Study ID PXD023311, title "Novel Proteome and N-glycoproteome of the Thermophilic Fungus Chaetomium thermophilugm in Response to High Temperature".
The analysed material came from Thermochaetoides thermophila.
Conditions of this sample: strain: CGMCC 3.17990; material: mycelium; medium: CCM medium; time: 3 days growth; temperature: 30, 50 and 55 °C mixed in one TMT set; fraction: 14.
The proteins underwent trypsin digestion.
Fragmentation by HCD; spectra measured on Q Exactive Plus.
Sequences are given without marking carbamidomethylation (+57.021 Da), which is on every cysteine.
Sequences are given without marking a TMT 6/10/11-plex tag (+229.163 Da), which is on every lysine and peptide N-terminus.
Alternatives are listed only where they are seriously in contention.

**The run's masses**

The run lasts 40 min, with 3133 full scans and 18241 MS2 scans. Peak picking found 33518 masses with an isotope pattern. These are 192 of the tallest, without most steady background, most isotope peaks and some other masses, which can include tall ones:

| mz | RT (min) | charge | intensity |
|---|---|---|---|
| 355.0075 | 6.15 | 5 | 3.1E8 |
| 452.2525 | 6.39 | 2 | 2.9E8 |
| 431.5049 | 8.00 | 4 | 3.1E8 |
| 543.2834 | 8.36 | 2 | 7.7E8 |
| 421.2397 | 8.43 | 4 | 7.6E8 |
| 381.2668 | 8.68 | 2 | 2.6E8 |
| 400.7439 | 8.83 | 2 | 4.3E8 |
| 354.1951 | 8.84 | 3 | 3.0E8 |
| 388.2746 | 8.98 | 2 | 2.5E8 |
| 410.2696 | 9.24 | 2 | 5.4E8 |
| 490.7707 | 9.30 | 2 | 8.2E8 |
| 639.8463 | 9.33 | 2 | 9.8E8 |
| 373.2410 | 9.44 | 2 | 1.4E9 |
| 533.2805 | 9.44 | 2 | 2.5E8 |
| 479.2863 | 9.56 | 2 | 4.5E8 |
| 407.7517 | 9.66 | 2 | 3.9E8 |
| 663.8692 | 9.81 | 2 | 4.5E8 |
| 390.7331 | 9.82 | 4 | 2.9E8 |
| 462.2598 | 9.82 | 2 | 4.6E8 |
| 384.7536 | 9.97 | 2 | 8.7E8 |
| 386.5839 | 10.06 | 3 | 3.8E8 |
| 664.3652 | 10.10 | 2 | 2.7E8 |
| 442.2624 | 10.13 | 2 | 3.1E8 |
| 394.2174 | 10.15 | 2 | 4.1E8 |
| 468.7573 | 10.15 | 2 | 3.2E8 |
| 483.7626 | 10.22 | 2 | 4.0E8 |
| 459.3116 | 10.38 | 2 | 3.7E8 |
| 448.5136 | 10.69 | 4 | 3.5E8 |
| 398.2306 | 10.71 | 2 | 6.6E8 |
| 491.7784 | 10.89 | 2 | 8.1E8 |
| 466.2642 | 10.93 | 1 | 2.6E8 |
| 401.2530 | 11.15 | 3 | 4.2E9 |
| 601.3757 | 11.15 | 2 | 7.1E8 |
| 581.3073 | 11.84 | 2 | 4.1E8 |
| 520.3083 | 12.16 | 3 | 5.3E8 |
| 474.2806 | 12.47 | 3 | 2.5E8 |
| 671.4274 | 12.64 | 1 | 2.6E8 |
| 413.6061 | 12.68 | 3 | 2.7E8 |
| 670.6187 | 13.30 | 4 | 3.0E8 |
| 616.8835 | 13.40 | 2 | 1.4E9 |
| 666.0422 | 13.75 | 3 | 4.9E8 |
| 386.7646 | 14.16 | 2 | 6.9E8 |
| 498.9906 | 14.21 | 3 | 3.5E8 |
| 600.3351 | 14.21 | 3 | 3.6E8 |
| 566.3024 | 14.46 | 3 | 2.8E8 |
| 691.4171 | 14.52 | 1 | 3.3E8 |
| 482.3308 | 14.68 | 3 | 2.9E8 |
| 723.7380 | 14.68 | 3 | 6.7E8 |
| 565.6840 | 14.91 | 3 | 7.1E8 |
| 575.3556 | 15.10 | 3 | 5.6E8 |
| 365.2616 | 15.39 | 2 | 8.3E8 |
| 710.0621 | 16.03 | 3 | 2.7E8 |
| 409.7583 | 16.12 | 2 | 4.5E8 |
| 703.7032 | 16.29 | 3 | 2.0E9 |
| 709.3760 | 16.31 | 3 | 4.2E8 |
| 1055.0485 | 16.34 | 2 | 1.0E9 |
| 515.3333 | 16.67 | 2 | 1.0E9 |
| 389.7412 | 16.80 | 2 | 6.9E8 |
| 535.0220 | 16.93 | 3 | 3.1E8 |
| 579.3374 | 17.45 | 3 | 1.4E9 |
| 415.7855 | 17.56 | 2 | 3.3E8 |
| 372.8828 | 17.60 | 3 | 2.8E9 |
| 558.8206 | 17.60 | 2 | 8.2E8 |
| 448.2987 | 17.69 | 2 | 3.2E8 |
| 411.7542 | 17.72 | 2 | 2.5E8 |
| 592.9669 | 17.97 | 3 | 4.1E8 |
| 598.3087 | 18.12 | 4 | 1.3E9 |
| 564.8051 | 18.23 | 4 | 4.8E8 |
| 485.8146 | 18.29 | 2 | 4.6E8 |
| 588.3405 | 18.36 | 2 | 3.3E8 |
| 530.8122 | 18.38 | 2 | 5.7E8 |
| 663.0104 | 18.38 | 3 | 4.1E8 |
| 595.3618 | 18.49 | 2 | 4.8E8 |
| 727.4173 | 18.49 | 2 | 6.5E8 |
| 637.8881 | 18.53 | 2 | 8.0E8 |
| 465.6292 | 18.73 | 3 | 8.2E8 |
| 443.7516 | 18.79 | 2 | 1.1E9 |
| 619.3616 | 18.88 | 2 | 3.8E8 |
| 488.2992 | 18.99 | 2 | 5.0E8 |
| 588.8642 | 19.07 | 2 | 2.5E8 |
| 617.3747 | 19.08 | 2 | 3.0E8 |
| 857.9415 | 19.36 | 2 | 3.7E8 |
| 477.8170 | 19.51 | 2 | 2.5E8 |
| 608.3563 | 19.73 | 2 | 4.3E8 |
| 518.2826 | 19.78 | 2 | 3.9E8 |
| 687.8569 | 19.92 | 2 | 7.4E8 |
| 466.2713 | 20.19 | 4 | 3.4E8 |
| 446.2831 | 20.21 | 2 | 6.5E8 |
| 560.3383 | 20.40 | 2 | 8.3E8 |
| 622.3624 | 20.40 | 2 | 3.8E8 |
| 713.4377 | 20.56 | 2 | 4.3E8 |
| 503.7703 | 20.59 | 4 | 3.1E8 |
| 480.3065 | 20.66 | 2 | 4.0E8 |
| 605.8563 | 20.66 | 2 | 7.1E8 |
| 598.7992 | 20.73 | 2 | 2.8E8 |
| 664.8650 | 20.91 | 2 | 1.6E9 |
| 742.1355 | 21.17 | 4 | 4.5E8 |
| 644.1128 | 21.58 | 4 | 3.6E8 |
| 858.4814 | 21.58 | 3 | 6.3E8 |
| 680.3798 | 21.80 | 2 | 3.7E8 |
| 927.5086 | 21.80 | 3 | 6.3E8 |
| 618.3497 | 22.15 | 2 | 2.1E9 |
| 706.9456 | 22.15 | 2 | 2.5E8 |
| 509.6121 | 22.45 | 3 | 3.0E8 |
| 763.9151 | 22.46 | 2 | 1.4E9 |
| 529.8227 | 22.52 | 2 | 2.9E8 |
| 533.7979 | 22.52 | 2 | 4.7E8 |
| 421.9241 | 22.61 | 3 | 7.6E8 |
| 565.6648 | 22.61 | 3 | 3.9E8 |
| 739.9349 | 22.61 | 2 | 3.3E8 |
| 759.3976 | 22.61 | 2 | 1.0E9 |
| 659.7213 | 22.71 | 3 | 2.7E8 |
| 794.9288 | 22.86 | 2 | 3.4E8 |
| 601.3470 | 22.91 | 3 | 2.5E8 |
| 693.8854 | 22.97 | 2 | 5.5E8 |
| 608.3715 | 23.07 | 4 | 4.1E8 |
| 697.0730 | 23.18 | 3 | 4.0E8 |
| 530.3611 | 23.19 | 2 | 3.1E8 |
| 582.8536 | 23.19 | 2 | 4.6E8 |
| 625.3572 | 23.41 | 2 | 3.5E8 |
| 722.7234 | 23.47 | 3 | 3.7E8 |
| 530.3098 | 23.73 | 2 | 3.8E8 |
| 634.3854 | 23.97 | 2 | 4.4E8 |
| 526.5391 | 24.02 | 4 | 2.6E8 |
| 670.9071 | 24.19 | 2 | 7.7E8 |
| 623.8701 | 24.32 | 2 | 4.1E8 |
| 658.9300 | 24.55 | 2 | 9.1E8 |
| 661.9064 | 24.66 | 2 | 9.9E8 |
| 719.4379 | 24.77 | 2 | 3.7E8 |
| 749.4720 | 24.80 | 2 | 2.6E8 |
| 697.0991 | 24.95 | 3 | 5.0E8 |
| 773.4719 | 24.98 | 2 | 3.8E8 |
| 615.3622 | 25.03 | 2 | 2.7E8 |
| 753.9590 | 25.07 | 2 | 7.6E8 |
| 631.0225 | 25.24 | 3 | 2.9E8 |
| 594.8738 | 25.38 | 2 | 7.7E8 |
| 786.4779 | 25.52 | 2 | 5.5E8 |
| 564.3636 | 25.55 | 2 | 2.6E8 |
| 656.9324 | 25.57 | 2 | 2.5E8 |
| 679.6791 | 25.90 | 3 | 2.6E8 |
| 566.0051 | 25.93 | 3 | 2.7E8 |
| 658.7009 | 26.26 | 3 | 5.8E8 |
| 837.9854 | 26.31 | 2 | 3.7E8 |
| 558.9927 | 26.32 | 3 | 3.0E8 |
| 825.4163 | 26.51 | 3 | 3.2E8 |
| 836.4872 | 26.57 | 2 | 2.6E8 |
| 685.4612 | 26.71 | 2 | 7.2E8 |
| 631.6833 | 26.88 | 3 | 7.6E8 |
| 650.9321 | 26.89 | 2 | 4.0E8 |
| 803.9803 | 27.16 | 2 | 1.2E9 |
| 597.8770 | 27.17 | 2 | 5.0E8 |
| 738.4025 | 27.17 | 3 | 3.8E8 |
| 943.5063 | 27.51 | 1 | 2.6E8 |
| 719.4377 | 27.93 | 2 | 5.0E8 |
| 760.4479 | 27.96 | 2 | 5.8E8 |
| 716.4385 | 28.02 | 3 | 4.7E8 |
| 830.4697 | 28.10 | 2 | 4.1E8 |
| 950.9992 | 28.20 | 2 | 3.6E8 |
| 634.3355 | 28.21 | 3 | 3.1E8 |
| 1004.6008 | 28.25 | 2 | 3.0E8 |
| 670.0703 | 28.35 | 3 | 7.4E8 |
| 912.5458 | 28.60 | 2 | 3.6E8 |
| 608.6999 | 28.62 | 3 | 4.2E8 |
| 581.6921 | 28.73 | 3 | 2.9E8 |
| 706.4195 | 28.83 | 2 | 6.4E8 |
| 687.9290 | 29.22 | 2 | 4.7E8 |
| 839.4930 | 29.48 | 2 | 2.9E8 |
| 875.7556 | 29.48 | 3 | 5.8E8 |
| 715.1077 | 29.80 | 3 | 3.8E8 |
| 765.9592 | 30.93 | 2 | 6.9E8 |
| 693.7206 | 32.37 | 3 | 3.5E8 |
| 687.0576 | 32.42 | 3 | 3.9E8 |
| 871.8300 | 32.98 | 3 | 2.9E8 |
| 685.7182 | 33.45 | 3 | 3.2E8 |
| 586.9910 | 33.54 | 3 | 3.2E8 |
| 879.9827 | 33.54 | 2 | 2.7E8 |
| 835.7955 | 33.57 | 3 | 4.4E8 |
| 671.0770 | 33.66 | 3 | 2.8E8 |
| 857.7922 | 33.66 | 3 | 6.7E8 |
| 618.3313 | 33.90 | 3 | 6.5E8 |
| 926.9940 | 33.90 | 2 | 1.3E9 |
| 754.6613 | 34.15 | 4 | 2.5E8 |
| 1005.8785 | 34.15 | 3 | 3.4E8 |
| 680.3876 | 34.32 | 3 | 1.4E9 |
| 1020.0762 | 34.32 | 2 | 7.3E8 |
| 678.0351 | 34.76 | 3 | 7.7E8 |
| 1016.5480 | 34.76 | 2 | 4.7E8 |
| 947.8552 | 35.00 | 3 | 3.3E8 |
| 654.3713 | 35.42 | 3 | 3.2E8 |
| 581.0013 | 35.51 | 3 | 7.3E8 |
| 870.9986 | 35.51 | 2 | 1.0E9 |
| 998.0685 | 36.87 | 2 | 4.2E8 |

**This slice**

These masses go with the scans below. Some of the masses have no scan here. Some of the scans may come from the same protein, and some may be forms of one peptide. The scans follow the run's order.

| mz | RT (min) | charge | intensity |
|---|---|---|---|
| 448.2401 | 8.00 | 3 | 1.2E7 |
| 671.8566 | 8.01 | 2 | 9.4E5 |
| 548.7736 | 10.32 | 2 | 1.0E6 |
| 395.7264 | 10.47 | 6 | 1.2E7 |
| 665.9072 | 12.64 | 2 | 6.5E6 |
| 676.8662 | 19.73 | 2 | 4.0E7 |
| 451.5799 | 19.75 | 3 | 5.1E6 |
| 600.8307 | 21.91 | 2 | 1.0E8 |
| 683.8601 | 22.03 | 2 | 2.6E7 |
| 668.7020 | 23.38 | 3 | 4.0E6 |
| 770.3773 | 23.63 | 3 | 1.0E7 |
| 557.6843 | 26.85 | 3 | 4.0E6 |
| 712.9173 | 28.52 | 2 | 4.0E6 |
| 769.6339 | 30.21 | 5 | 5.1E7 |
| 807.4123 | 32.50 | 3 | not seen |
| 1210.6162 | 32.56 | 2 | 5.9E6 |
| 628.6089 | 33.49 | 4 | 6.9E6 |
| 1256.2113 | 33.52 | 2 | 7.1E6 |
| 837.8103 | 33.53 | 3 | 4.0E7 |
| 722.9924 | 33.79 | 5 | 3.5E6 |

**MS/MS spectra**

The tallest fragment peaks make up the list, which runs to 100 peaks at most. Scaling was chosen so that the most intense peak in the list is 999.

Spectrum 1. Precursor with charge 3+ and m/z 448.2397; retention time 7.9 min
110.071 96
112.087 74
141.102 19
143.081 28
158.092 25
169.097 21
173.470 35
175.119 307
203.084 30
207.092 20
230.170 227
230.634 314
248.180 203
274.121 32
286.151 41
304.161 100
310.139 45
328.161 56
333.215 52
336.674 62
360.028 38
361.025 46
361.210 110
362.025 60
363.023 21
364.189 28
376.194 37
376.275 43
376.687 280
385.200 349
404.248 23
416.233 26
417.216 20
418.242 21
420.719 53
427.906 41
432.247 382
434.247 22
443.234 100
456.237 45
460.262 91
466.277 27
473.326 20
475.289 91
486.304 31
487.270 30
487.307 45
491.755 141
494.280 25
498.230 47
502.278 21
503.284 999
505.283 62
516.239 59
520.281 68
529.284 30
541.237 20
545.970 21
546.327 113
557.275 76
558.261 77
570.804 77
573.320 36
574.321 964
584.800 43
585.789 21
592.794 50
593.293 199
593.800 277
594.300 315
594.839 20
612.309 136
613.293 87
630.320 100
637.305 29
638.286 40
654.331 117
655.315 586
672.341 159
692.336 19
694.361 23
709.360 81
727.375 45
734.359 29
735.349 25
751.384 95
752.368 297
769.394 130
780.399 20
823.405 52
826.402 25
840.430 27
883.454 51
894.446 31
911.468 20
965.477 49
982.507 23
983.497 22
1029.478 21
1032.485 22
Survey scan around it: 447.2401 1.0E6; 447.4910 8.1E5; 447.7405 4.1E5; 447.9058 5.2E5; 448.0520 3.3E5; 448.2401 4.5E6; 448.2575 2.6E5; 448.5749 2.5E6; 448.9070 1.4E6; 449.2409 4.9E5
Peak annotations: 175.119 [y1 +R], 304.161 [y2 +E], 460.262 [y3 +R], 230.634 [y3++], 672.341 [y5 +PD], 336.674 [y5++], 769.394 [y6 +P], 385.200 [y6++], 840.430 [y7 +A], 420.719 [y7++], 911.468 [y8 +A], 456.237 [y8++], 982.507 [y9 +A], 491.755 [y9++], 361.210 [b1 +M], 432.247 [b2 +A], 503.284 [b3 +A], 574.321 [b4 +A], 883.454 [b7 +PPD], 520.281 [b8++ +R], 584.800 [b9++ +E], 158.092 [y1-NH3], 286.151 [y2-H2O], 443.234 [y3-NH3], 557.275 [y4-H2O], 558.261 [y4-NH3], 654.331 [y5-H2O], 655.315 [y5-NH3], 328.161 [y5-NH3++], 751.384 [y6-H2O], 752.368 [y6-NH3], 376.194 [y6-H2O++], 376.687 [y6-NH3++], 823.405 [y7-NH3], 894.446 [y8-NH3], 965.477 [y9-NH3], 333.215 [a1], 404.248 [a2], 475.289 [a3], 546.327 [a4], 141.102 [int(AP-CO)], 143.081 [int(AA)], 169.097 [int(AP)], 310.139 [int(PPD)], 498.230 [int(PDRE)], 112.087 [immonium R-NH3], 230.170 [cleaved tag]
Peptide candidates:
#1 MAAAPPDRER, probability 0.99
From: Putative calcium ion binding protein (CTHT_0009800, G0S0F1, Chaetomium thermophilum)

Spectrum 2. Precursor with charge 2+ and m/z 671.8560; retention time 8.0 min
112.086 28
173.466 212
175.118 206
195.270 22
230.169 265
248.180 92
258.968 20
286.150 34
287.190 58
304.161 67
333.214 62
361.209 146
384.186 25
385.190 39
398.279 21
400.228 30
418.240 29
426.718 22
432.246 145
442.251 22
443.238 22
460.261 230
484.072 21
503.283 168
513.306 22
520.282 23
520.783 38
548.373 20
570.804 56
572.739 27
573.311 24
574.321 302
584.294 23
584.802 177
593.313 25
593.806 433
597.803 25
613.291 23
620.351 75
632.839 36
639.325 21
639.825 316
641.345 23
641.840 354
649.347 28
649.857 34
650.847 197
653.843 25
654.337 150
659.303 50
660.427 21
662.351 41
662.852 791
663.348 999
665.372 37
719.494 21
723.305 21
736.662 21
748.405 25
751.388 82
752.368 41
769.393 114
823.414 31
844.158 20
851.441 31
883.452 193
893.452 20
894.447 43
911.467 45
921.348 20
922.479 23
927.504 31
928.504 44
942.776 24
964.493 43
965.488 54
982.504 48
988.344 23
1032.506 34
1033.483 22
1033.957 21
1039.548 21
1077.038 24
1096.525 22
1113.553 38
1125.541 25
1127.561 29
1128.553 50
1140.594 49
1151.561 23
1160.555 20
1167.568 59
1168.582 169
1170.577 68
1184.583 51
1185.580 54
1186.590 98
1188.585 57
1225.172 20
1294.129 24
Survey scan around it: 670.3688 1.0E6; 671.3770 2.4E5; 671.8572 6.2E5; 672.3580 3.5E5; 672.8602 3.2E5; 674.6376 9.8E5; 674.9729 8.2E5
Same neutral mass as scan 1, in a different charge state and at about the same time. Shared peaks include scan 1's b8++, b9++, y1, y2, y3, y6, y8 and y9.
Peak annotations: 175.118 [y1 +R], 304.161 [y2 +E], 460.261 [y3 +R], 769.393 [y6 +PPD], 911.467 [y8 +AA], 982.504 [y9 +A], 361.209 [b1 +M], 432.246 [b2 +A], 503.283 [b3 +A], 574.321 [b4 +A], 883.452 [b7 +PPD], 1039.548 [b8 +R], 520.282 [b8++], 584.802 [b9++ +E], 286.150 [y2-H2O], 442.251 [y3-H2O], 443.238 [y3-NH3], 751.388 [y6-H2O], 752.368 [y6-NH3], 893.452 [y8-H2O], 894.447 [y8-NH3], 964.493 [y9-H2O], 1151.561 [b9-NH3], 333.214 [a1], 662.852 [precursor-H2O++], 663.348 [precursor-NH3++], 112.086 [immonium R-NH3], 230.169 [cleaved tag]
Peptide candidates:
#1 MAAAPPDRER, probability 0.99
From: Putative calcium ion binding protein (CTHT_0009800, G0S0F1, Chaetomium thermophilum)

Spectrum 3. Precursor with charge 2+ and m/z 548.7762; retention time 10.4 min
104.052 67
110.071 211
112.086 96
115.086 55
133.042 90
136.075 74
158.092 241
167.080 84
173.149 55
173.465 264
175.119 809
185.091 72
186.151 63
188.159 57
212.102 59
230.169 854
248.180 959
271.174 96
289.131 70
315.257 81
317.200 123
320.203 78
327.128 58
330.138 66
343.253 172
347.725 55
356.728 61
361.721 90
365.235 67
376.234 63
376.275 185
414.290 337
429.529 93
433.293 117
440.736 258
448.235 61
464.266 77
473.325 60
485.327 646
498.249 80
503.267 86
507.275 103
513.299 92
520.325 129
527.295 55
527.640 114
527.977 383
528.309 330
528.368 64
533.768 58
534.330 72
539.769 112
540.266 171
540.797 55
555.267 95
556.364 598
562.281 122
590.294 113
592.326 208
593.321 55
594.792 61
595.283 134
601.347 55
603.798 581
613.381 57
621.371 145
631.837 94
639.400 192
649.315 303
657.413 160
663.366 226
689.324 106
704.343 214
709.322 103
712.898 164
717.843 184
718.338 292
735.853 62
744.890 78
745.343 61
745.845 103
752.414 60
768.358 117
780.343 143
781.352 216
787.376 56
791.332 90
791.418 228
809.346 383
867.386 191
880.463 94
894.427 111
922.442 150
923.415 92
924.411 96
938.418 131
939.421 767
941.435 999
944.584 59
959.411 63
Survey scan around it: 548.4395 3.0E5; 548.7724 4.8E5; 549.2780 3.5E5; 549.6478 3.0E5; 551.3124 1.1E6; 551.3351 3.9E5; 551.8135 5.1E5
Peak annotations: 175.119 [y1 +R], 780.343 [y6], 317.200 [b1 +S], 448.235 [b2 +M], 562.281 [b3 +N], 649.315 [b4 +S], 809.346 [b5 +C], 922.442 [b6 +I], 158.092 [y1-NH3], 271.174 [y2-NH3], 791.332 [b5-H2O], 781.352 [a5], 894.427 [a6], 539.769 [precursor-H2O++], 540.266 [precursor-NH3++], 104.052 [immonium M], 112.086 [immonium R-NH3], 133.042 [immonium C(cam)], 230.169 [cleaved tag]
Peptide candidates:
#1 SMNSCIR, probability 0.99
From: Putative bud site selection protein (CTHT_0024600, G0S5F3, Chaetomium thermophilum)

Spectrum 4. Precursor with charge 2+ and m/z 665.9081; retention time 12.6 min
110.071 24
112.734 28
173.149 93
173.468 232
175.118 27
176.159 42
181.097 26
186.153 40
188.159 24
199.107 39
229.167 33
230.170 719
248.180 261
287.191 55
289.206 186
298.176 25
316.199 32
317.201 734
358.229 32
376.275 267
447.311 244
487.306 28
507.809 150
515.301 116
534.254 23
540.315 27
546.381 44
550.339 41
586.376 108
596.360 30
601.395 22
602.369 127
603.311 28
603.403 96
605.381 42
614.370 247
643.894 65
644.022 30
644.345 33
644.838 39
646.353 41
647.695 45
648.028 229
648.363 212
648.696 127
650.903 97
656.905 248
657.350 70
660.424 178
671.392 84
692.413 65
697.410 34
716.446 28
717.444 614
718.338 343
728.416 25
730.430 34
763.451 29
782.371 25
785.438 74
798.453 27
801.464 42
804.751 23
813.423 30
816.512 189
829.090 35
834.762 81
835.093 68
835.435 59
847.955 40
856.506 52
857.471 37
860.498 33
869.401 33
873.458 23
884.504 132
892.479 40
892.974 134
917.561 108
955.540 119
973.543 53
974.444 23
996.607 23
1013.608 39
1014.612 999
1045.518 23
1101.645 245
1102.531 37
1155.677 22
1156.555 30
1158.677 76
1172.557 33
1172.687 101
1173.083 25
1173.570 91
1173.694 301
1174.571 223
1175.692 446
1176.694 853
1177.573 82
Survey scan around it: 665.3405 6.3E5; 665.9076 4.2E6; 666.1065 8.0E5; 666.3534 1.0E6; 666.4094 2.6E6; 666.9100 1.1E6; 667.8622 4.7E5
Peak annotations: 376.275 [y1 +K], 447.311 [y2 +A], 546.381 [y3 +V], 603.403 [y4 +G], 660.424 [y5 +G], 717.444 [y6 +G], 816.512 [y7 +V], 917.561 [y8 +T], 1014.612 [y9 +P], 507.809 [y9++], 317.201 [b1 +S], 515.301 [b3 +PT], 614.370 [b4 +V], 671.392 [b5 +G], 728.416 [b6 +G], 785.438 [b7 +G], 884.504 [b8 +V], 955.540 [b9 +A], 586.376 [y4-NH3], 996.607 [y9-H2O], 596.360 [b4-H2O], 289.206 [a1], 487.306 [a3], 856.506 [a8], 656.905 [precursor-H2O++], 181.097 [int(PT-H2O)], 199.107 [int(PT)], 298.176 [int(PTV)], 230.170 [cleaved tag]
Peptide candidates:
#1 SPTVGGGVAK, probability 0.99
From: Alkaline phosphatase (CTHT_0001280, G0RZ10, Chaetomium thermophilum)
Likely also present: GSCTFSSK, charge 2, m/z 666.35; its peaks: 534.254 [b3], 550.339 [y3], 697.410 [y4], 782.371 [b5], 798.453 [y5], 869.401 [b6], 1045.518 [y7]

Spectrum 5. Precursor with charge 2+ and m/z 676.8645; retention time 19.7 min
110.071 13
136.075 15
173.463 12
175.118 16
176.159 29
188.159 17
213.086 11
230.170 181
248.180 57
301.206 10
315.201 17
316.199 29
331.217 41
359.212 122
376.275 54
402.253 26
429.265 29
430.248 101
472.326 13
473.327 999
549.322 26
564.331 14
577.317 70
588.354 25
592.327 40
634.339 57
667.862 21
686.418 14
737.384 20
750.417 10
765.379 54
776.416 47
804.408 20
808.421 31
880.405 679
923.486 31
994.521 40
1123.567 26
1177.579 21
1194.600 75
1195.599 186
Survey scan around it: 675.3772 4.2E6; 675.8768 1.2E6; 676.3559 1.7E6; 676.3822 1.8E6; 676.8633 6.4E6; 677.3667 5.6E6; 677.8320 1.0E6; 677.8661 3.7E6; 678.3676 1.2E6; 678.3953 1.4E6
Peak annotations: 376.275 [y1 +K], 473.327 [y2 +P], 588.354 [y3 +D], 776.416 [y5 +GM], 923.486 [y6 +F], 994.521 [y7 +A], 359.212 [b1 +E], 430.248 [b2 +A], 577.317 [b3 +F], 634.339 [b4 +G], 765.379 [b5 +M], 880.405 [b6 +D], 331.217 [a1], 402.253 [a2], 549.322 [a3], 737.384 [a5], 667.862 [precursor-H2O++], 213.086 [int(DP)], 230.170 [cleaved tag]
Peptide candidates:
#1 EAFGMDPK, probability 0.99
From: Nuclear movement protein nudC (CTHT_0060780, G0SF47, Chaetomium thermophilum)

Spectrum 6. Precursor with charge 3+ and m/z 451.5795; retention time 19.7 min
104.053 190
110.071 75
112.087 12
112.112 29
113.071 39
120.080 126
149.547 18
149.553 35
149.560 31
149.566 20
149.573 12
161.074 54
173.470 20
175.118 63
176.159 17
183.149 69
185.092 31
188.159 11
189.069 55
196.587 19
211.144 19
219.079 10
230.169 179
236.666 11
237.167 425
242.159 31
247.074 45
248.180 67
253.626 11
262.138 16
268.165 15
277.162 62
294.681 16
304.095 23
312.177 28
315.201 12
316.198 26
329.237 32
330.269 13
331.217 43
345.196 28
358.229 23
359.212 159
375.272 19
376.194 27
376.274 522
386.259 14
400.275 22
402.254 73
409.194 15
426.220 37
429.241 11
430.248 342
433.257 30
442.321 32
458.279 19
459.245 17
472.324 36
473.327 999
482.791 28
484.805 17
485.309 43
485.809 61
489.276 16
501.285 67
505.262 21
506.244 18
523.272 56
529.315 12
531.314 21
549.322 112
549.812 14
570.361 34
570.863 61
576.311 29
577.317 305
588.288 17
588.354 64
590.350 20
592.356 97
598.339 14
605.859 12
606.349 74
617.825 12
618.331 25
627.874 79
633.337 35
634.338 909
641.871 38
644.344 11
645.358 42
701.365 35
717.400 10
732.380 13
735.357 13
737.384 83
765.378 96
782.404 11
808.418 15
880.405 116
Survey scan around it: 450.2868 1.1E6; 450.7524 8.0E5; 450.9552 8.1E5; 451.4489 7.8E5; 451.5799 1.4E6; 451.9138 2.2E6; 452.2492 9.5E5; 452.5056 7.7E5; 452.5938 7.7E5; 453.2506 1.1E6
Same neutral mass as scan 5, in a different charge state and at about the same time. Shared peaks include scan 5's b2, b3, b4, b5, b6, y1, y2 and y3.
Peak annotations: 376.274 [y1 +K], 473.327 [y2 +P], 237.167 [y2++], 588.354 [y3 +D], 294.681 [y3++], 359.212 [b1 +E], 430.248 [b2 +A], 577.317 [b3 +F], 634.338 [b4 +G], 765.378 [b5 +M], 880.405 [b6 +D], 331.217 [a1], 402.254 [a2], 549.322 [a3], 737.384 [a5], 161.074 [int(GM-CO)], 189.069 [int(GM)], 219.079 [int(MD-CO)], 247.074 [int(MD)], 304.095 [int(GMD)], 104.053 [immonium M], 120.080 [immonium F], 230.169 [cleaved tag]
Peptide candidates:
#1 EAFGMDPK, probability 0.99
From: Nuclear movement protein nudC (CTHT_0060780, G0SF47, Chaetomium thermophilum)

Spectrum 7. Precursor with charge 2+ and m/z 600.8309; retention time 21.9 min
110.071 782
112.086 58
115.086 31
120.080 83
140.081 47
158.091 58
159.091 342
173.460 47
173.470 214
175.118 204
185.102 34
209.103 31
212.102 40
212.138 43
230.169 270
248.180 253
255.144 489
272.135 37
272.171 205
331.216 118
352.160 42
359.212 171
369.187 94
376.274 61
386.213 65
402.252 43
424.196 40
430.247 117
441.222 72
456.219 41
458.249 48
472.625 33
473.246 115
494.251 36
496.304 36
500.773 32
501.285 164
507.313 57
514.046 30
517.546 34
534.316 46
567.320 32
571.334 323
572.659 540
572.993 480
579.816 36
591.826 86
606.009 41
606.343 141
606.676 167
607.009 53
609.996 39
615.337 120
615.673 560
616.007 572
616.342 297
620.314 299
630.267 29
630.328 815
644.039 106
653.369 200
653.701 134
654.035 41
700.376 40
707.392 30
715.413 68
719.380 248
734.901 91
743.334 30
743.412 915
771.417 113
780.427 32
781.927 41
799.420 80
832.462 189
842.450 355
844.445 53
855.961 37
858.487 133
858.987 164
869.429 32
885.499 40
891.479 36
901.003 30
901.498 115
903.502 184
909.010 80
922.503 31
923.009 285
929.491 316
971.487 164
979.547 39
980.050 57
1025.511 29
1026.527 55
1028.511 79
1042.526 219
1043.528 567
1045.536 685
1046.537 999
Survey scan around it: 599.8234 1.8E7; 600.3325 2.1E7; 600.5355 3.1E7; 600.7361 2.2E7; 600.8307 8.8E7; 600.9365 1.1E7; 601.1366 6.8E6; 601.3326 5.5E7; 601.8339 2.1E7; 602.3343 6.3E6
Peak annotations: 175.118 [y1 +R], 272.171 [y2 +P], 458.249 [y3 +W], 571.334 [y4 +L], 700.376 [y5 +E], 771.417 [y6 +A], 386.213 [y6++], 842.450 [y7 +A], 359.212 [b1 +E], 430.247 [b2 +A], 501.285 [b3 +A], 630.328 [b4 +E], 743.412 [b5 +L], 929.491 [b6 +W], 158.091 [y1-NH3], 255.144 [y2-NH3], 441.222 [y3-NH3], 331.216 [a1], 402.252 [a2], 715.413 [a5], 901.498 [a6], 591.826 [precursor-H2O++], 112.086 [immonium R-NH3], 159.091 [immonium W], 230.169 [cleaved tag]
Peptide candidates:
#1 EAAELWPR, probability 0.99
From: 60S ribosomal protein l23-like protein (CTHT_0074440, G0SI44, Chaetomium thermophilum)

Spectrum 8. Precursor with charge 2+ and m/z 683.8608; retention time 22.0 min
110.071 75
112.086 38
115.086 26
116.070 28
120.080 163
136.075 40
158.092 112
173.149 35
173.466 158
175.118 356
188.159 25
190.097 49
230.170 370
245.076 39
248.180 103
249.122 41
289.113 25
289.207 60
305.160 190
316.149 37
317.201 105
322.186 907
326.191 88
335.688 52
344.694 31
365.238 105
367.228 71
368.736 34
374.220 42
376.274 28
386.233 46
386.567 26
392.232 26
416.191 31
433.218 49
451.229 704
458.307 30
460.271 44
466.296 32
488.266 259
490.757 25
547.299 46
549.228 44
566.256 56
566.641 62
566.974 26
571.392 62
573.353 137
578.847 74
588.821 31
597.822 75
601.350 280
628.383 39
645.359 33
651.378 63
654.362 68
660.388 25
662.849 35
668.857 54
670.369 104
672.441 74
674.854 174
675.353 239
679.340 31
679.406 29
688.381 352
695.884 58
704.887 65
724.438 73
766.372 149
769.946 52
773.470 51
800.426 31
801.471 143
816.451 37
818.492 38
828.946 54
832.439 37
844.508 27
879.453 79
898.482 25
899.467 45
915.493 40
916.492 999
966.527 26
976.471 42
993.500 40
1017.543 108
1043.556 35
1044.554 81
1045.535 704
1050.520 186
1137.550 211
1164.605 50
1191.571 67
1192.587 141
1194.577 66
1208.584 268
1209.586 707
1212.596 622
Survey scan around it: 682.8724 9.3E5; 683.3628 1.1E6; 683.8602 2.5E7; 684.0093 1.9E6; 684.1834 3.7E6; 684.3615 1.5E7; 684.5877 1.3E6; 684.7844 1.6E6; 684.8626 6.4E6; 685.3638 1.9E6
Peak annotations: 175.118 [y1 +R], 322.186 [y2 +F], 451.229 [y3 +E], 566.256 [y4 +D], 679.340 [y5 +L], 766.372 [y6 +S], 879.453 [y7 +I], 993.500 [y8 +N], 1050.520 [y9 +G], 317.201 [b1 +S], 374.220 [b2 +G], 488.266 [b3 +N], 601.350 [b4 +I], 688.381 [b5 +S], 801.471 [b6 +L], 916.492 [b7 +D], 1045.535 [b8 +E], 158.092 [y1-NH3], 305.160 [y2-NH3], 433.218 [y3-H2O], 549.228 [y4-NH3], 976.471 [y8-NH3], 670.369 [b5-H2O], 898.482 [b7-H2O], 899.467 [b7-NH3], 289.207 [a1], 460.271 [a3], 573.353 [a4], 660.388 [a5], 773.470 [a6], 1017.543 [a8], 674.854 [precursor-H2O++], 675.353 [precursor-NH3++], 245.076 [int(DE)], 316.149 [int(SLD)], 112.086 [immonium R-NH3], 120.080 [immonium F], 230.170 [cleaved tag]
Peptide candidates:
#1 SGNISLDEFR, probability 0.99
From: Putative calcium ion binding protein (CTHT_0009800, G0S0F1, Chaetomium thermophilum)

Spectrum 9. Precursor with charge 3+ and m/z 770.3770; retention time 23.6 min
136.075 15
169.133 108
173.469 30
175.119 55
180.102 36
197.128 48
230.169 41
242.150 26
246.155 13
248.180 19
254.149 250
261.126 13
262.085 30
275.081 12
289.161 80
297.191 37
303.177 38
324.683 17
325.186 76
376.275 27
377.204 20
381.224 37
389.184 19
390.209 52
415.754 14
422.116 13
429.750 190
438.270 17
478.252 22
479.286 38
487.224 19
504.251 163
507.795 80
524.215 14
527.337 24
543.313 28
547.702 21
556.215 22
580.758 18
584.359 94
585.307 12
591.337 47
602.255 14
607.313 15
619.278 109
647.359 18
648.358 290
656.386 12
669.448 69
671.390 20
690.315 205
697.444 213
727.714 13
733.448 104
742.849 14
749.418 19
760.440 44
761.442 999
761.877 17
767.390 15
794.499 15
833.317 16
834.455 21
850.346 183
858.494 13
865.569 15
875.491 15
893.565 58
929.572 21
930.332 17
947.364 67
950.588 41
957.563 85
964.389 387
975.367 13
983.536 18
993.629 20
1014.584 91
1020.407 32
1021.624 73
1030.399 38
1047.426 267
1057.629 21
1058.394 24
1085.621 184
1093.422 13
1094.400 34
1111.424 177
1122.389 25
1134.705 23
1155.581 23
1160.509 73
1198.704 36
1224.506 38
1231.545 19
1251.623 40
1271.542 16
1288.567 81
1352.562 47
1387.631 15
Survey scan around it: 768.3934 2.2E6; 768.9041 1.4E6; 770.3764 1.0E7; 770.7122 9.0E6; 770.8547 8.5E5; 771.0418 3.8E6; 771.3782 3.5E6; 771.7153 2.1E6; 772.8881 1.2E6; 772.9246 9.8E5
Peak annotations: 175.119 [y1 +R], 246.155 [y2 +A], 303.177 [y3 +G], 390.209 [y4 +S], 504.251 [y5 +N], 619.278 [y6 +D], 690.315 [y7 +A], 850.346 [y8 +C], 964.389 [y9 +N], 1111.424 [y10 +M[Oxidation]], 556.215 [y10++], 1224.506 [y11 +I], 1352.562 [y13 +GA], 377.204 [b1 +M[Oxidation]], 478.252 [b2 +T], 591.337 [b3 +L], 648.358 [b4 +G], 761.442 [b5 +L], 858.494 [b6 +P], 957.563 [b7 +V], 1014.584 [b8 +G], 1085.621 [b9 +A], 1198.704 [b10 +I], 487.224 [y5-NH3], 602.255 [y6-NH3], 833.317 [y8-NH3], 947.364 [y9-NH3], 1047.426 [y10-CH4SO], 1093.422 [y10-H2O], 1094.400 [y10-NH3], 524.215 [y10-CH4SO++], 547.702 [y10-NH3++], 1160.509 [y11-CH4SO], 1231.545 [y12-CH4SO], 1288.567 [y13-CH4SO], 1387.631 [y14-CH4SO], 527.337 [b3-CH4SO], 584.359 [b4-CH4SO], 697.444 [b5-CH4SO], 794.499 [b6-CH4SO], 893.565 [b7-CH4SO], 950.588 [b8-CH4SO], 1021.624 [b9-CH4SO], 1134.705 [b10-CH4SO], 733.448 [a5], 929.572 [a7], 1057.629 [a9], 169.133 [int(PV-CO)], 197.128 [int(PV)], 242.150 [int(GAI)], 254.149 [int(PVG)], 261.126 [int(IM[Oxidation])], 262.085 [int(M[Oxidation]N)], 275.081 [int(NC)], 325.186 [int(PVGA)], 389.184 [int(GAIM[Oxidation])], 422.116 [int(M[Oxidation]NC)], 438.270 [int(PVGAI)], 585.307 [int(PVGAIM[Oxidation])], 230.169 [cleaved tag]
Peptide candidates:
#1 M[Oxidation]TLGLPVGAIM[Oxidation]NCADNSGAR, probability 0.99
From: 60S ribosomal protein l23-like protein (CTHT_0074440, G0SI44, Chaetomium thermophilum)

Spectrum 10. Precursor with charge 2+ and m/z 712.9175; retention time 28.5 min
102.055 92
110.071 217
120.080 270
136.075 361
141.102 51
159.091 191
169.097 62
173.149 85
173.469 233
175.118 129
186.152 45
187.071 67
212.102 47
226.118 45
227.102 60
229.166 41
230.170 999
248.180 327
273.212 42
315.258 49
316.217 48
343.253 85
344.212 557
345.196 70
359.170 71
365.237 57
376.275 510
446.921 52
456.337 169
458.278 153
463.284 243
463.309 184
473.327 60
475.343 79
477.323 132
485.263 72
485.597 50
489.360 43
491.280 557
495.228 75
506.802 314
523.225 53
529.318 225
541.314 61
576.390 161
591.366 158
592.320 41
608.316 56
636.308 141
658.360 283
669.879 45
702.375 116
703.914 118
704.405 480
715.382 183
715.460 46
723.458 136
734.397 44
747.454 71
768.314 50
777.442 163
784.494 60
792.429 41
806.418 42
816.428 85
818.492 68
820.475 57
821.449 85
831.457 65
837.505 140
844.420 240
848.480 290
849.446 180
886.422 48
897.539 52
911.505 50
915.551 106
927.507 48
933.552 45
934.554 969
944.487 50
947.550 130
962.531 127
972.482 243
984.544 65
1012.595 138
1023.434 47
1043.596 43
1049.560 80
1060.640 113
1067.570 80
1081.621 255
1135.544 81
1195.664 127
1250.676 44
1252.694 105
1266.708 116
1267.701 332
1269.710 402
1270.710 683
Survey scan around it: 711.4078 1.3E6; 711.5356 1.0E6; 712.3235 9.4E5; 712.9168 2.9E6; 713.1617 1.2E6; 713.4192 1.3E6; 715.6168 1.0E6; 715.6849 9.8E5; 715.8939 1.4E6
Peak annotations: 376.275 [y1 +K], 463.309 [y2 +S], 576.390 [y3 +L], 723.458 [y4 +F], 837.505 [y5 +N], 934.554 [y6 +P], 1081.621 [y7 +F], 541.314 [y7++], 344.212 [b1 +N], 491.280 [b2 +F], 702.375 [b4 +PN], 849.446 [b5 +F], 962.531 [b6 +L], 1049.560 [b7 +S], 820.475 [y5-NH3], 316.217 [a1], 463.284 [a2], 821.449 [a5], 703.914 [precursor-H2O++], 704.405 [precursor-NH3++], 359.170 [int(FPN)], 120.080 [immonium F], 230.170 [cleaved tag]
Peptide candidates:
#1 NFPNFLSK, probability 0.99
From: Alkaline phosphatase (CTHT_0001280, G0RZ10, Chaetomium thermophilum)

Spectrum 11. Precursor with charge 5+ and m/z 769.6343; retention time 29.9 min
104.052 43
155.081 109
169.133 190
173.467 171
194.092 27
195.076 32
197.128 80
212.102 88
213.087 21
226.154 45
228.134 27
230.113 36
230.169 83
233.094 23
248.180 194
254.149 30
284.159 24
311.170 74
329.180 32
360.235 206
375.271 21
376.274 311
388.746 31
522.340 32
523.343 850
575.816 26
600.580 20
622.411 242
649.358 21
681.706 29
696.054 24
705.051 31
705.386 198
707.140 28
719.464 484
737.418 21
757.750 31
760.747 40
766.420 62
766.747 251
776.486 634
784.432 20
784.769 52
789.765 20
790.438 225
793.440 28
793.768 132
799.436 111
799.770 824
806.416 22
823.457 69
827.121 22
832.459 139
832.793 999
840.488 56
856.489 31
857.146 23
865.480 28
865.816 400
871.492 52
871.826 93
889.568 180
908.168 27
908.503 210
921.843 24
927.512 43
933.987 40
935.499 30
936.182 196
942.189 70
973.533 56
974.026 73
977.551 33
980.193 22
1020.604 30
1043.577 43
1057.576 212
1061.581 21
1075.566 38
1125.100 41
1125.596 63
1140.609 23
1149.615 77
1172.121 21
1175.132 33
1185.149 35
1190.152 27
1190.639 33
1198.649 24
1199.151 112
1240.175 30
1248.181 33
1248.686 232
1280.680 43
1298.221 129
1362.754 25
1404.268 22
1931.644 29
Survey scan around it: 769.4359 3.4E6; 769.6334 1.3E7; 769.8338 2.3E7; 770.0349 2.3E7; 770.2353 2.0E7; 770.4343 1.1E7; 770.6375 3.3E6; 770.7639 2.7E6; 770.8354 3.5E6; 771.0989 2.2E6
Peak annotations: none
Peptide candidates: no peptide assigned

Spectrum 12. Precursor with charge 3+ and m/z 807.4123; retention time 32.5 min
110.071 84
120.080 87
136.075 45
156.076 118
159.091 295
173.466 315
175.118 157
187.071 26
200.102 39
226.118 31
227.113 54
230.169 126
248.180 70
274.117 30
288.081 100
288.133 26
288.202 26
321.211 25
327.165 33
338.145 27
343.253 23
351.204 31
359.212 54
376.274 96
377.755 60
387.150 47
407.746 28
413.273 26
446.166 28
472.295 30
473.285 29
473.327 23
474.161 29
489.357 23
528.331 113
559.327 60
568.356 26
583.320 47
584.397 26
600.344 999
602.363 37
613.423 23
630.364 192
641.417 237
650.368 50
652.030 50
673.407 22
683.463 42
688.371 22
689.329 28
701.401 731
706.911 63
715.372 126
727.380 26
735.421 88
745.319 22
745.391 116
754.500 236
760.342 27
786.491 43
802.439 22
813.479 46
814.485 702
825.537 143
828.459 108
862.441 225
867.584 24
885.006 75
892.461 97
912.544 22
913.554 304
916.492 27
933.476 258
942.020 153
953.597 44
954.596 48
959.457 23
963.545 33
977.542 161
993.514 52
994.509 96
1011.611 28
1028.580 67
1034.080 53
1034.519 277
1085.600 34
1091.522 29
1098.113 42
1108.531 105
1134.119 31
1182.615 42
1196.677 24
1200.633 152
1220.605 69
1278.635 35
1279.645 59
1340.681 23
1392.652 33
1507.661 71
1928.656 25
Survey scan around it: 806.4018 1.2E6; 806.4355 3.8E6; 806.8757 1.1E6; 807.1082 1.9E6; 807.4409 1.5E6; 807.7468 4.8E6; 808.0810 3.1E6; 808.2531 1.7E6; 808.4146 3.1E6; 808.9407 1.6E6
Peak annotations: 175.118 [y1 +R], 600.344 [y5], 715.372 [y6 +D], 862.441 [y7 +F], 933.476 [y8 +A], 1034.519 [y9 +T], 1220.605 [y10 +W], 1392.652 [y12 +GD], 359.212 [b1 +E], 472.295 [b2 +L], 559.327 [b3 +S], 630.364 [b4 +A], 701.401 [b5 +A], 814.485 [b6 +L], 913.554 [b7 +V], 1028.580 [b8 +N[Deamidated]], 1085.600 [b9 +G], 1200.633 [b10 +D], 583.320 [y5-NH3], 1182.615 [b10-H2O], 673.407 [a5], 786.491 [a6], 226.118 [int(PQ)], 288.081 [int(N[Deamidated]GD)], 288.133 [int(WT)], 327.165 [int(PQT)], 387.150 [int(VN[Deamidated]GD)], 474.161 [int(N[Deamidated]GDW)], 120.080 [immonium F], 159.091 [immonium W], 230.169 [cleaved tag]
Peptide candidates:
#1 ELSAALVN[Deamidated]GDWTAFDPQTVR, probability 0.99
From: Putative calcium ion binding protein (CTHT_0009800, G0S0F1, Chaetomium thermophilum)

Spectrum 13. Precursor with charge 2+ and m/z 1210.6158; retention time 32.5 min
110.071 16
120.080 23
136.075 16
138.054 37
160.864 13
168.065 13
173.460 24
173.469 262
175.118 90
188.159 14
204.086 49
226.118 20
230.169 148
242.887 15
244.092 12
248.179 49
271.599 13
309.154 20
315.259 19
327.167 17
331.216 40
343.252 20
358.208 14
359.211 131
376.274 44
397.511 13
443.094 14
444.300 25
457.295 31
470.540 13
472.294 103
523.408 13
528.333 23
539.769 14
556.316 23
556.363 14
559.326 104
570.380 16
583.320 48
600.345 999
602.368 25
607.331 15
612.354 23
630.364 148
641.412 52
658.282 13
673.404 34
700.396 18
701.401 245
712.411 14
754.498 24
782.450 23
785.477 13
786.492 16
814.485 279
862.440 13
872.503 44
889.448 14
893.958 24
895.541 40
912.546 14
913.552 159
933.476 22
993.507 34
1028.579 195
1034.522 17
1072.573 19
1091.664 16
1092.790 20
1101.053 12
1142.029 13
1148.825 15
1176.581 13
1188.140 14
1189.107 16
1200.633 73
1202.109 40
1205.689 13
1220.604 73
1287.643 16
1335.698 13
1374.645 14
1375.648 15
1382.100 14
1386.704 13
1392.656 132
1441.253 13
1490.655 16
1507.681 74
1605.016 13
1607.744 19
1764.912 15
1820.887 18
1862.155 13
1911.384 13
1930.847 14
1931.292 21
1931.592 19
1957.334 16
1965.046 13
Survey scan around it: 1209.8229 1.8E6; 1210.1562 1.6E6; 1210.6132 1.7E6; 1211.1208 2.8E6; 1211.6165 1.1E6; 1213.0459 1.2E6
The same neutral mass as scan 12, at another charge and at about the same time. Recurring here: that scan's b10, y1, y5, y7, y8, y9, y10 and y12.
Peak annotations: 175.118 [y1 +R], 600.345 [y5], 862.440 [y7 +FD], 933.476 [y8 +A], 1034.522 [y9 +T], 1220.604 [y10 +W], 1392.656 [y12 +GD], 1507.681 [y13 +N[Deamidated]], 359.211 [b1 +E], 472.294 [b2 +L], 559.326 [b3 +S], 630.364 [b4 +A], 701.401 [b5 +A], 814.485 [b6 +L], 913.552 [b7 +V], 1028.579 [b8 +N[Deamidated]], 1200.633 [b10 +GD], 1386.704 [b11 +W], 1820.887 [b15], 358.208 [y3-NH3], 583.320 [y5-NH3], 1374.645 [y12-H2O], 1490.655 [y13-NH3], 612.354 [b4-H2O], 895.541 [b7-H2O], 331.216 [a1], 444.300 [a2], 602.368 [a4], 673.404 [a5], 786.492 [a6], 1202.109 [precursor-NH3++], 226.118 [int(PQ)], 309.154 [int(PQT-H2O)], 327.167 [int(PQT)], 120.080 [immonium F], 230.169 [cleaved tag], 1375.648 [y12-H2O iso1]
Peptide candidates:
#1 ELSAALVN[Deamidated]GDWTAFDPQTVR, probability 0.99
From: Putative calcium ion binding protein (CTHT_0009800, G0S0F1, Chaetomium thermophilum)

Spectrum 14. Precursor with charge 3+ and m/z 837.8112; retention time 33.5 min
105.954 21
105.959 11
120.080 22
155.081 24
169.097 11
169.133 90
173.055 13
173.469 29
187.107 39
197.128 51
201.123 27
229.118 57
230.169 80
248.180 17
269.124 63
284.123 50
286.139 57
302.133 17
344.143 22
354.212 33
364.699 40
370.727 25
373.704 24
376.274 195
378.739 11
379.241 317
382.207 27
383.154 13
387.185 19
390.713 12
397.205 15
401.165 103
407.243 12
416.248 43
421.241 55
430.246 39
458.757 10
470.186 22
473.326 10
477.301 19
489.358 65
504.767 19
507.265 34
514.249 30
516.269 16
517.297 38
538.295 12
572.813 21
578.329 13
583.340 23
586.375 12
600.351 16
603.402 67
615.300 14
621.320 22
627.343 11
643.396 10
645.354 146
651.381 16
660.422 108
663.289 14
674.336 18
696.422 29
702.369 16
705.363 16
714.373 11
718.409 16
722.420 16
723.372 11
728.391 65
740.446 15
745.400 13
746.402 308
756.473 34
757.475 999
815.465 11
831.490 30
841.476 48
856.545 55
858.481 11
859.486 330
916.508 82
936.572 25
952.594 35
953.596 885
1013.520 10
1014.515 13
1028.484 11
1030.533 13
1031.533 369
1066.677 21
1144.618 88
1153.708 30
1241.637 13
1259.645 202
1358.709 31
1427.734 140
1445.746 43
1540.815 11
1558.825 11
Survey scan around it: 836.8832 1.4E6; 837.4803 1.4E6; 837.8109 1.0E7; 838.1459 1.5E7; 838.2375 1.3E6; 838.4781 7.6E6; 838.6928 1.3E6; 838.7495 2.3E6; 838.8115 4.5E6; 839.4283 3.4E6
Peak annotations: 376.274 [y1 +K], 489.358 [y2 +I], 603.402 [y3 +N], 660.422 [y4 +G], 757.475 [y5 +P], 379.241 [y5++], 856.545 [y6 +V], 953.596 [y7 +P], 477.301 [y7++], 1066.677 [y8 +I], 1153.708 [y9 +S], 416.248 [b1 +W], 517.297 [b2 +T], 645.354 [b3 +Q], 746.402 [b4 +T], 859.486 [b5 +I], 916.508 [b6 +G], 1031.533 [b7 +D], 1144.618 [b8 +L], 1259.645 [b9 +D], 1358.709 [b10 +V], 1445.746 [b11 +S], 1558.825 [b12 +I], 586.375 [y3-NH3], 643.396 [y4-NH3], 740.446 [y5-NH3], 370.727 [y5-NH3++], 936.572 [y7-NH3], 627.343 [b3-H2O], 728.391 [b4-H2O], 841.476 [b5-H2O], 1013.520 [b7-H2O], 1014.515 [b7-NH3], 1241.637 [b9-H2O], 1427.734 [b11-H2O], 1540.815 [b12-H2O], 718.409 [a4], 831.490 [a5], 155.081 [int(PG)], 169.097 [int(VS-H2O)], 169.133 [int(PV-CO)], 173.055 [int(GD)], 187.107 [int(VS)], 197.128 [int(PV)], 201.123 [int(SI)], 229.118 [int(DL)], 269.124 [int(PGN)], 284.123 [int(DVS-H2O)], 286.139 [int(IGD)], 302.133 [int(DVS)], 344.143 [int(DLD)], 382.207 [int(PGNI)], 387.185 [int(TIGD)], 401.165 [int(GDLD)], 578.329 [int(PVPGNI)], 230.169 [cleaved tag]
Peptide candidates:
#1 WTQTIGDLDVSIPVPGNIK, probability 0.99
From: Nuclear movement protein nudC (CTHT_0060780, G0SF47, Chaetomium thermophilum)

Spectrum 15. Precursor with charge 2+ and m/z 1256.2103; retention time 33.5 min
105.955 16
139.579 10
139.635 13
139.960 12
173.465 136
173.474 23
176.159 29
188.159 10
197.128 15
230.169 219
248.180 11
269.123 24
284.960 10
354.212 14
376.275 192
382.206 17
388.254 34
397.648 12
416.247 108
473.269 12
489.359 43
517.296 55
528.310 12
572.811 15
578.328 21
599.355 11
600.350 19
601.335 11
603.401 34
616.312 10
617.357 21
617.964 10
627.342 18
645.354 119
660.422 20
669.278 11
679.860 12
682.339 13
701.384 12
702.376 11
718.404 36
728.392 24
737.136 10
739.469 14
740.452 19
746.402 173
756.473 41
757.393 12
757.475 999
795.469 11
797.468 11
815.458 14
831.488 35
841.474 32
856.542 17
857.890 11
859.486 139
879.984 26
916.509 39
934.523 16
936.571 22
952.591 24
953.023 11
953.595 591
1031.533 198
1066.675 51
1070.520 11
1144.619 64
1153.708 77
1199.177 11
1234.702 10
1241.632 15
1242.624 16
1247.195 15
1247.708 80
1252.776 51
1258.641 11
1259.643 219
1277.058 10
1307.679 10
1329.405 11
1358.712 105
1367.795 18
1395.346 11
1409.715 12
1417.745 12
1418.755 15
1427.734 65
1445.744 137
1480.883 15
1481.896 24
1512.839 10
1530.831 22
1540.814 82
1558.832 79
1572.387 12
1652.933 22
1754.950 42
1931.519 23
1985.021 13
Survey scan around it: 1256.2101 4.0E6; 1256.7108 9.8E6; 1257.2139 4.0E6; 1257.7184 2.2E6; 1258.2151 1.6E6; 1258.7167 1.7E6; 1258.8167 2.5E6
The same neutral mass as scan 14, in a different charge state and at about the same time. Recurring here: that scan's y2, y3, y4, y5, y6, y7, y8 and y9.
Peak annotations: 376.275 [y1 +K], 489.359 [y2 +I], 603.401 [y3 +N], 660.422 [y4 +G], 757.475 [y5 +P], 856.542 [y6 +V], 953.595 [y7 +P], 1066.675 [y8 +I], 1153.708 [y9 +S], 1252.776 [y10 +V], 1367.795 [y11 +D], 1480.883 [y12 +L], 1652.933 [y14 +GD], 416.247 [b1 +W], 517.296 [b2 +T], 645.354 [b3 +Q], 746.402 [b4 +T], 859.486 [b5 +I], 916.509 [b6 +G], 1031.533 [b7 +D], 1144.619 [b8 +L], 1259.643 [b9 +D], 1358.712 [b10 +V], 1445.744 [b11 +S], 1558.832 [b12 +I], 1754.950 [b14 +PV], 740.452 [y5-NH3], 936.571 [y7-NH3], 627.342 [b3-H2O], 728.392 [b4-H2O], 841.474 [b5-H2O], 1241.632 [b9-H2O], 1242.624 [b9-NH3], 1427.734 [b11-H2O], 1540.814 [b12-H2O], 388.254 [a1], 617.357 [a3], 718.404 [a4], 831.488 [a5], 1417.745 [a11], 1530.831 [a12], 1247.195 [precursor-H2O++], 1247.708 [precursor-NH3++], 197.128 [int(PV)], 269.123 [int(PGN)], 382.206 [int(PGNI)], 578.328 [int(PVPGNI)], 230.169 [cleaved tag], 1418.755 [a11 iso1], 1481.896 [y12 iso1]
Peptide candidates:
#1 WTQTIGDLDVSIPVPGNIK, probability 0.99
From: Nuclear movement protein nudC (CTHT_0060780, G0SF47, Chaetomium thermophilum)

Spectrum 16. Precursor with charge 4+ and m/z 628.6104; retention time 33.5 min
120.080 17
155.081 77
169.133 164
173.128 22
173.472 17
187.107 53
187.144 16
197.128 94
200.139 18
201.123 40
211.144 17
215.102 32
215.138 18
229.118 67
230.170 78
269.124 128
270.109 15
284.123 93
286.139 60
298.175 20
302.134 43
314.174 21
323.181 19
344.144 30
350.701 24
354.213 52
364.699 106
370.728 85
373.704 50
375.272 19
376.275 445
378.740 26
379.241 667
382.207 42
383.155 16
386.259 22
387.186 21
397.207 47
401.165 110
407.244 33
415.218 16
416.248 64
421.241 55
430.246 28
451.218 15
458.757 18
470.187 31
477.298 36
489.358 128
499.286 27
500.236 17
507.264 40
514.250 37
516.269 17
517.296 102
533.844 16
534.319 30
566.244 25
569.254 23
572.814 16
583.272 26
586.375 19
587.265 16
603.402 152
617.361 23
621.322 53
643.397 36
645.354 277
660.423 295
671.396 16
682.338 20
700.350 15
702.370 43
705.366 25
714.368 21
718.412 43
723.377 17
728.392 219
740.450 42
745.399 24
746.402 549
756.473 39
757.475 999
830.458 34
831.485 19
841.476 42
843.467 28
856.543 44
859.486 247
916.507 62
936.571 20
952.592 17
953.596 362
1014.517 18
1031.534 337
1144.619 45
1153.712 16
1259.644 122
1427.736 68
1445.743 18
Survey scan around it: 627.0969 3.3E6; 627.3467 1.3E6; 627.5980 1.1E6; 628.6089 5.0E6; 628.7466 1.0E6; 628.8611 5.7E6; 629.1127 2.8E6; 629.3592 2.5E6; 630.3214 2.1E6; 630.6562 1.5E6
Same neutral mass as scan 14, at another charge and at about the same time. Recurring here: scan 14's y3, y4, y5, y5++, y6, y7, y7++ and y9.
Peak annotations: 376.275 [y1 +K], 489.358 [y2 +I], 603.402 [y3 +N], 660.423 [y4 +G], 757.475 [y5 +P], 379.241 [y5++], 856.543 [y6 +V], 953.596 [y7 +P], 477.298 [y7++], 533.844 [y8++ +I], 1153.712 [y9 +S], 416.248 [b1 +W], 517.296 [b2 +T], 645.354 [b3 +Q], 746.402 [b4 +T], 859.486 [b5 +I], 916.507 [b6 +G], 1031.534 [b7 +D], 1144.619 [b8 +L], 1259.644 [b9 +D], 1445.743 [b11 +VS], 586.375 [y3-NH3], 643.397 [y4-NH3], 740.450 [y5-NH3], 370.728 [y5-NH3++], 936.571 [y7-NH3], 499.286 [b2-H2O], 728.392 [b4-H2O], 841.476 [b5-H2O], 1014.517 [b7-NH3], 1427.736 [b11-H2O], 617.361 [a3], 831.485 [a5], 155.081 [int(PG)], 169.133 [int(PV-CO)], 173.128 [int(SI-CO)], 187.107 [int(VS)], 187.144 [int(TI-CO)], 197.128 [int(PV)], 201.123 [int(SI)], 211.144 [int(IP)], 215.102 [int(DV)], 215.138 [int(TI)], 229.118 [int(DL)], 269.124 [int(PGN)], 284.123 [int(DVS-H2O)], 286.139 [int(IGD)], 298.175 [int(SIP)], 302.134 [int(DVS)], 344.144 [int(DLD)], 382.207 [int(PGNI)], 387.186 [int(TIGD)], 401.165 [int(GDLD)], 415.218 [int(LDVS)], 230.170 [cleaved tag]
Peptide candidates:
#1 WTQTIGDLDVSIPVPGNIK, probability 0.99
From: Nuclear movement protein nudC (CTHT_0060780, G0SF47, Chaetomium thermophilum)

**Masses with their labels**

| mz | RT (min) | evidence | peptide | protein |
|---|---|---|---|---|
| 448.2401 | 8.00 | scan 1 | MAAAPPDRER | Putative calcium ion binding protein (G0S0F1) |
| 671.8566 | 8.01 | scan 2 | MAAAPPDRER | Putative calcium ion binding protein (G0S0F1) |
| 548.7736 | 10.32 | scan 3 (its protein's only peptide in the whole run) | SMNSCIR | Putative bud site selection protein (G0S5F3) (rests on one peptide) |
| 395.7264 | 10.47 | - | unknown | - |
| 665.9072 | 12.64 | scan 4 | SPTVGGGVAK | Alkaline phosphatase (G0RZ10) |
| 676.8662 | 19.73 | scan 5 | EAFGMDPK | Nuclear movement protein nudC (G0SF47) |
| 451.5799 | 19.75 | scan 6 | EAFGMDPK | Nuclear movement protein nudC (G0SF47) |
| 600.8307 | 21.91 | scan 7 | EAAELWPR | 60S ribosomal protein l23-like protein (G0SI44) |
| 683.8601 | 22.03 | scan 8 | SGNISLDEFR | Putative calcium ion binding protein (G0S0F1) |
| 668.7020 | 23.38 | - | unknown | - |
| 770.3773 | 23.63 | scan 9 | M[Oxidation]TLGLPVGAIM[Oxidation]NCADNSGAR | 60S ribosomal protein l23-like protein (G0SI44) |
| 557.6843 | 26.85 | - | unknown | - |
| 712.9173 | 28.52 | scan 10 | NFPNFLSK | Alkaline phosphatase (G0RZ10) |
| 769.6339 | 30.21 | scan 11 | unknown | - |
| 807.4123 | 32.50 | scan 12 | ELSAALVN[Deamidated]GDWTAFDPQTVR | Putative calcium ion binding protein (G0S0F1) |
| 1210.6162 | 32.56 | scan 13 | ELSAALVN[Deamidated]GDWTAFDPQTVR | Putative calcium ion binding protein (G0S0F1) |
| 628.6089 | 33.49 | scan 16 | WTQTIGDLDVSIPVPGNIK | Nuclear movement protein nudC (G0SF47) |
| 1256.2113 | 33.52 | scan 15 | WTQTIGDLDVSIPVPGNIK | Nuclear movement protein nudC (G0SF47) |
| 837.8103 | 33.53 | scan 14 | WTQTIGDLDVSIPVPGNIK | Nuclear movement protein nudC (G0SF47) |
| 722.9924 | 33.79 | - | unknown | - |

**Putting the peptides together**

- Scans 1, 2, 8, 12 and 13: 3 peptides of Putative calcium ion binding protein (CTHT_0009800, G0S0F1, Chaetomium thermophilum). These scans cover residues 83-92, 152-171 and 212-221 of its 297 residues.
- Scans 4 and 10: 2 peptides of Alkaline phosphatase (CTHT_0001280, G0RZ10, Chaetomium thermophilum). These scans cover residues 520-527 and 596-605 of its 617 residues.
- Scans 5, 6, 14, 15 and 16: 2 peptides of Nuclear movement protein nudC (CTHT_0060780, G0SF47, Chaetomium thermophilum). These scans cover residues 20-27 and 52-70 of its 212 residues.
- Scans 7 and 9: 2 peptides of 60S ribosomal protein l23-like protein (CTHT_0074440, G0SI44, Chaetomium thermophilum). These scans cover residues 15-34 and 123-130 of its 139 residues.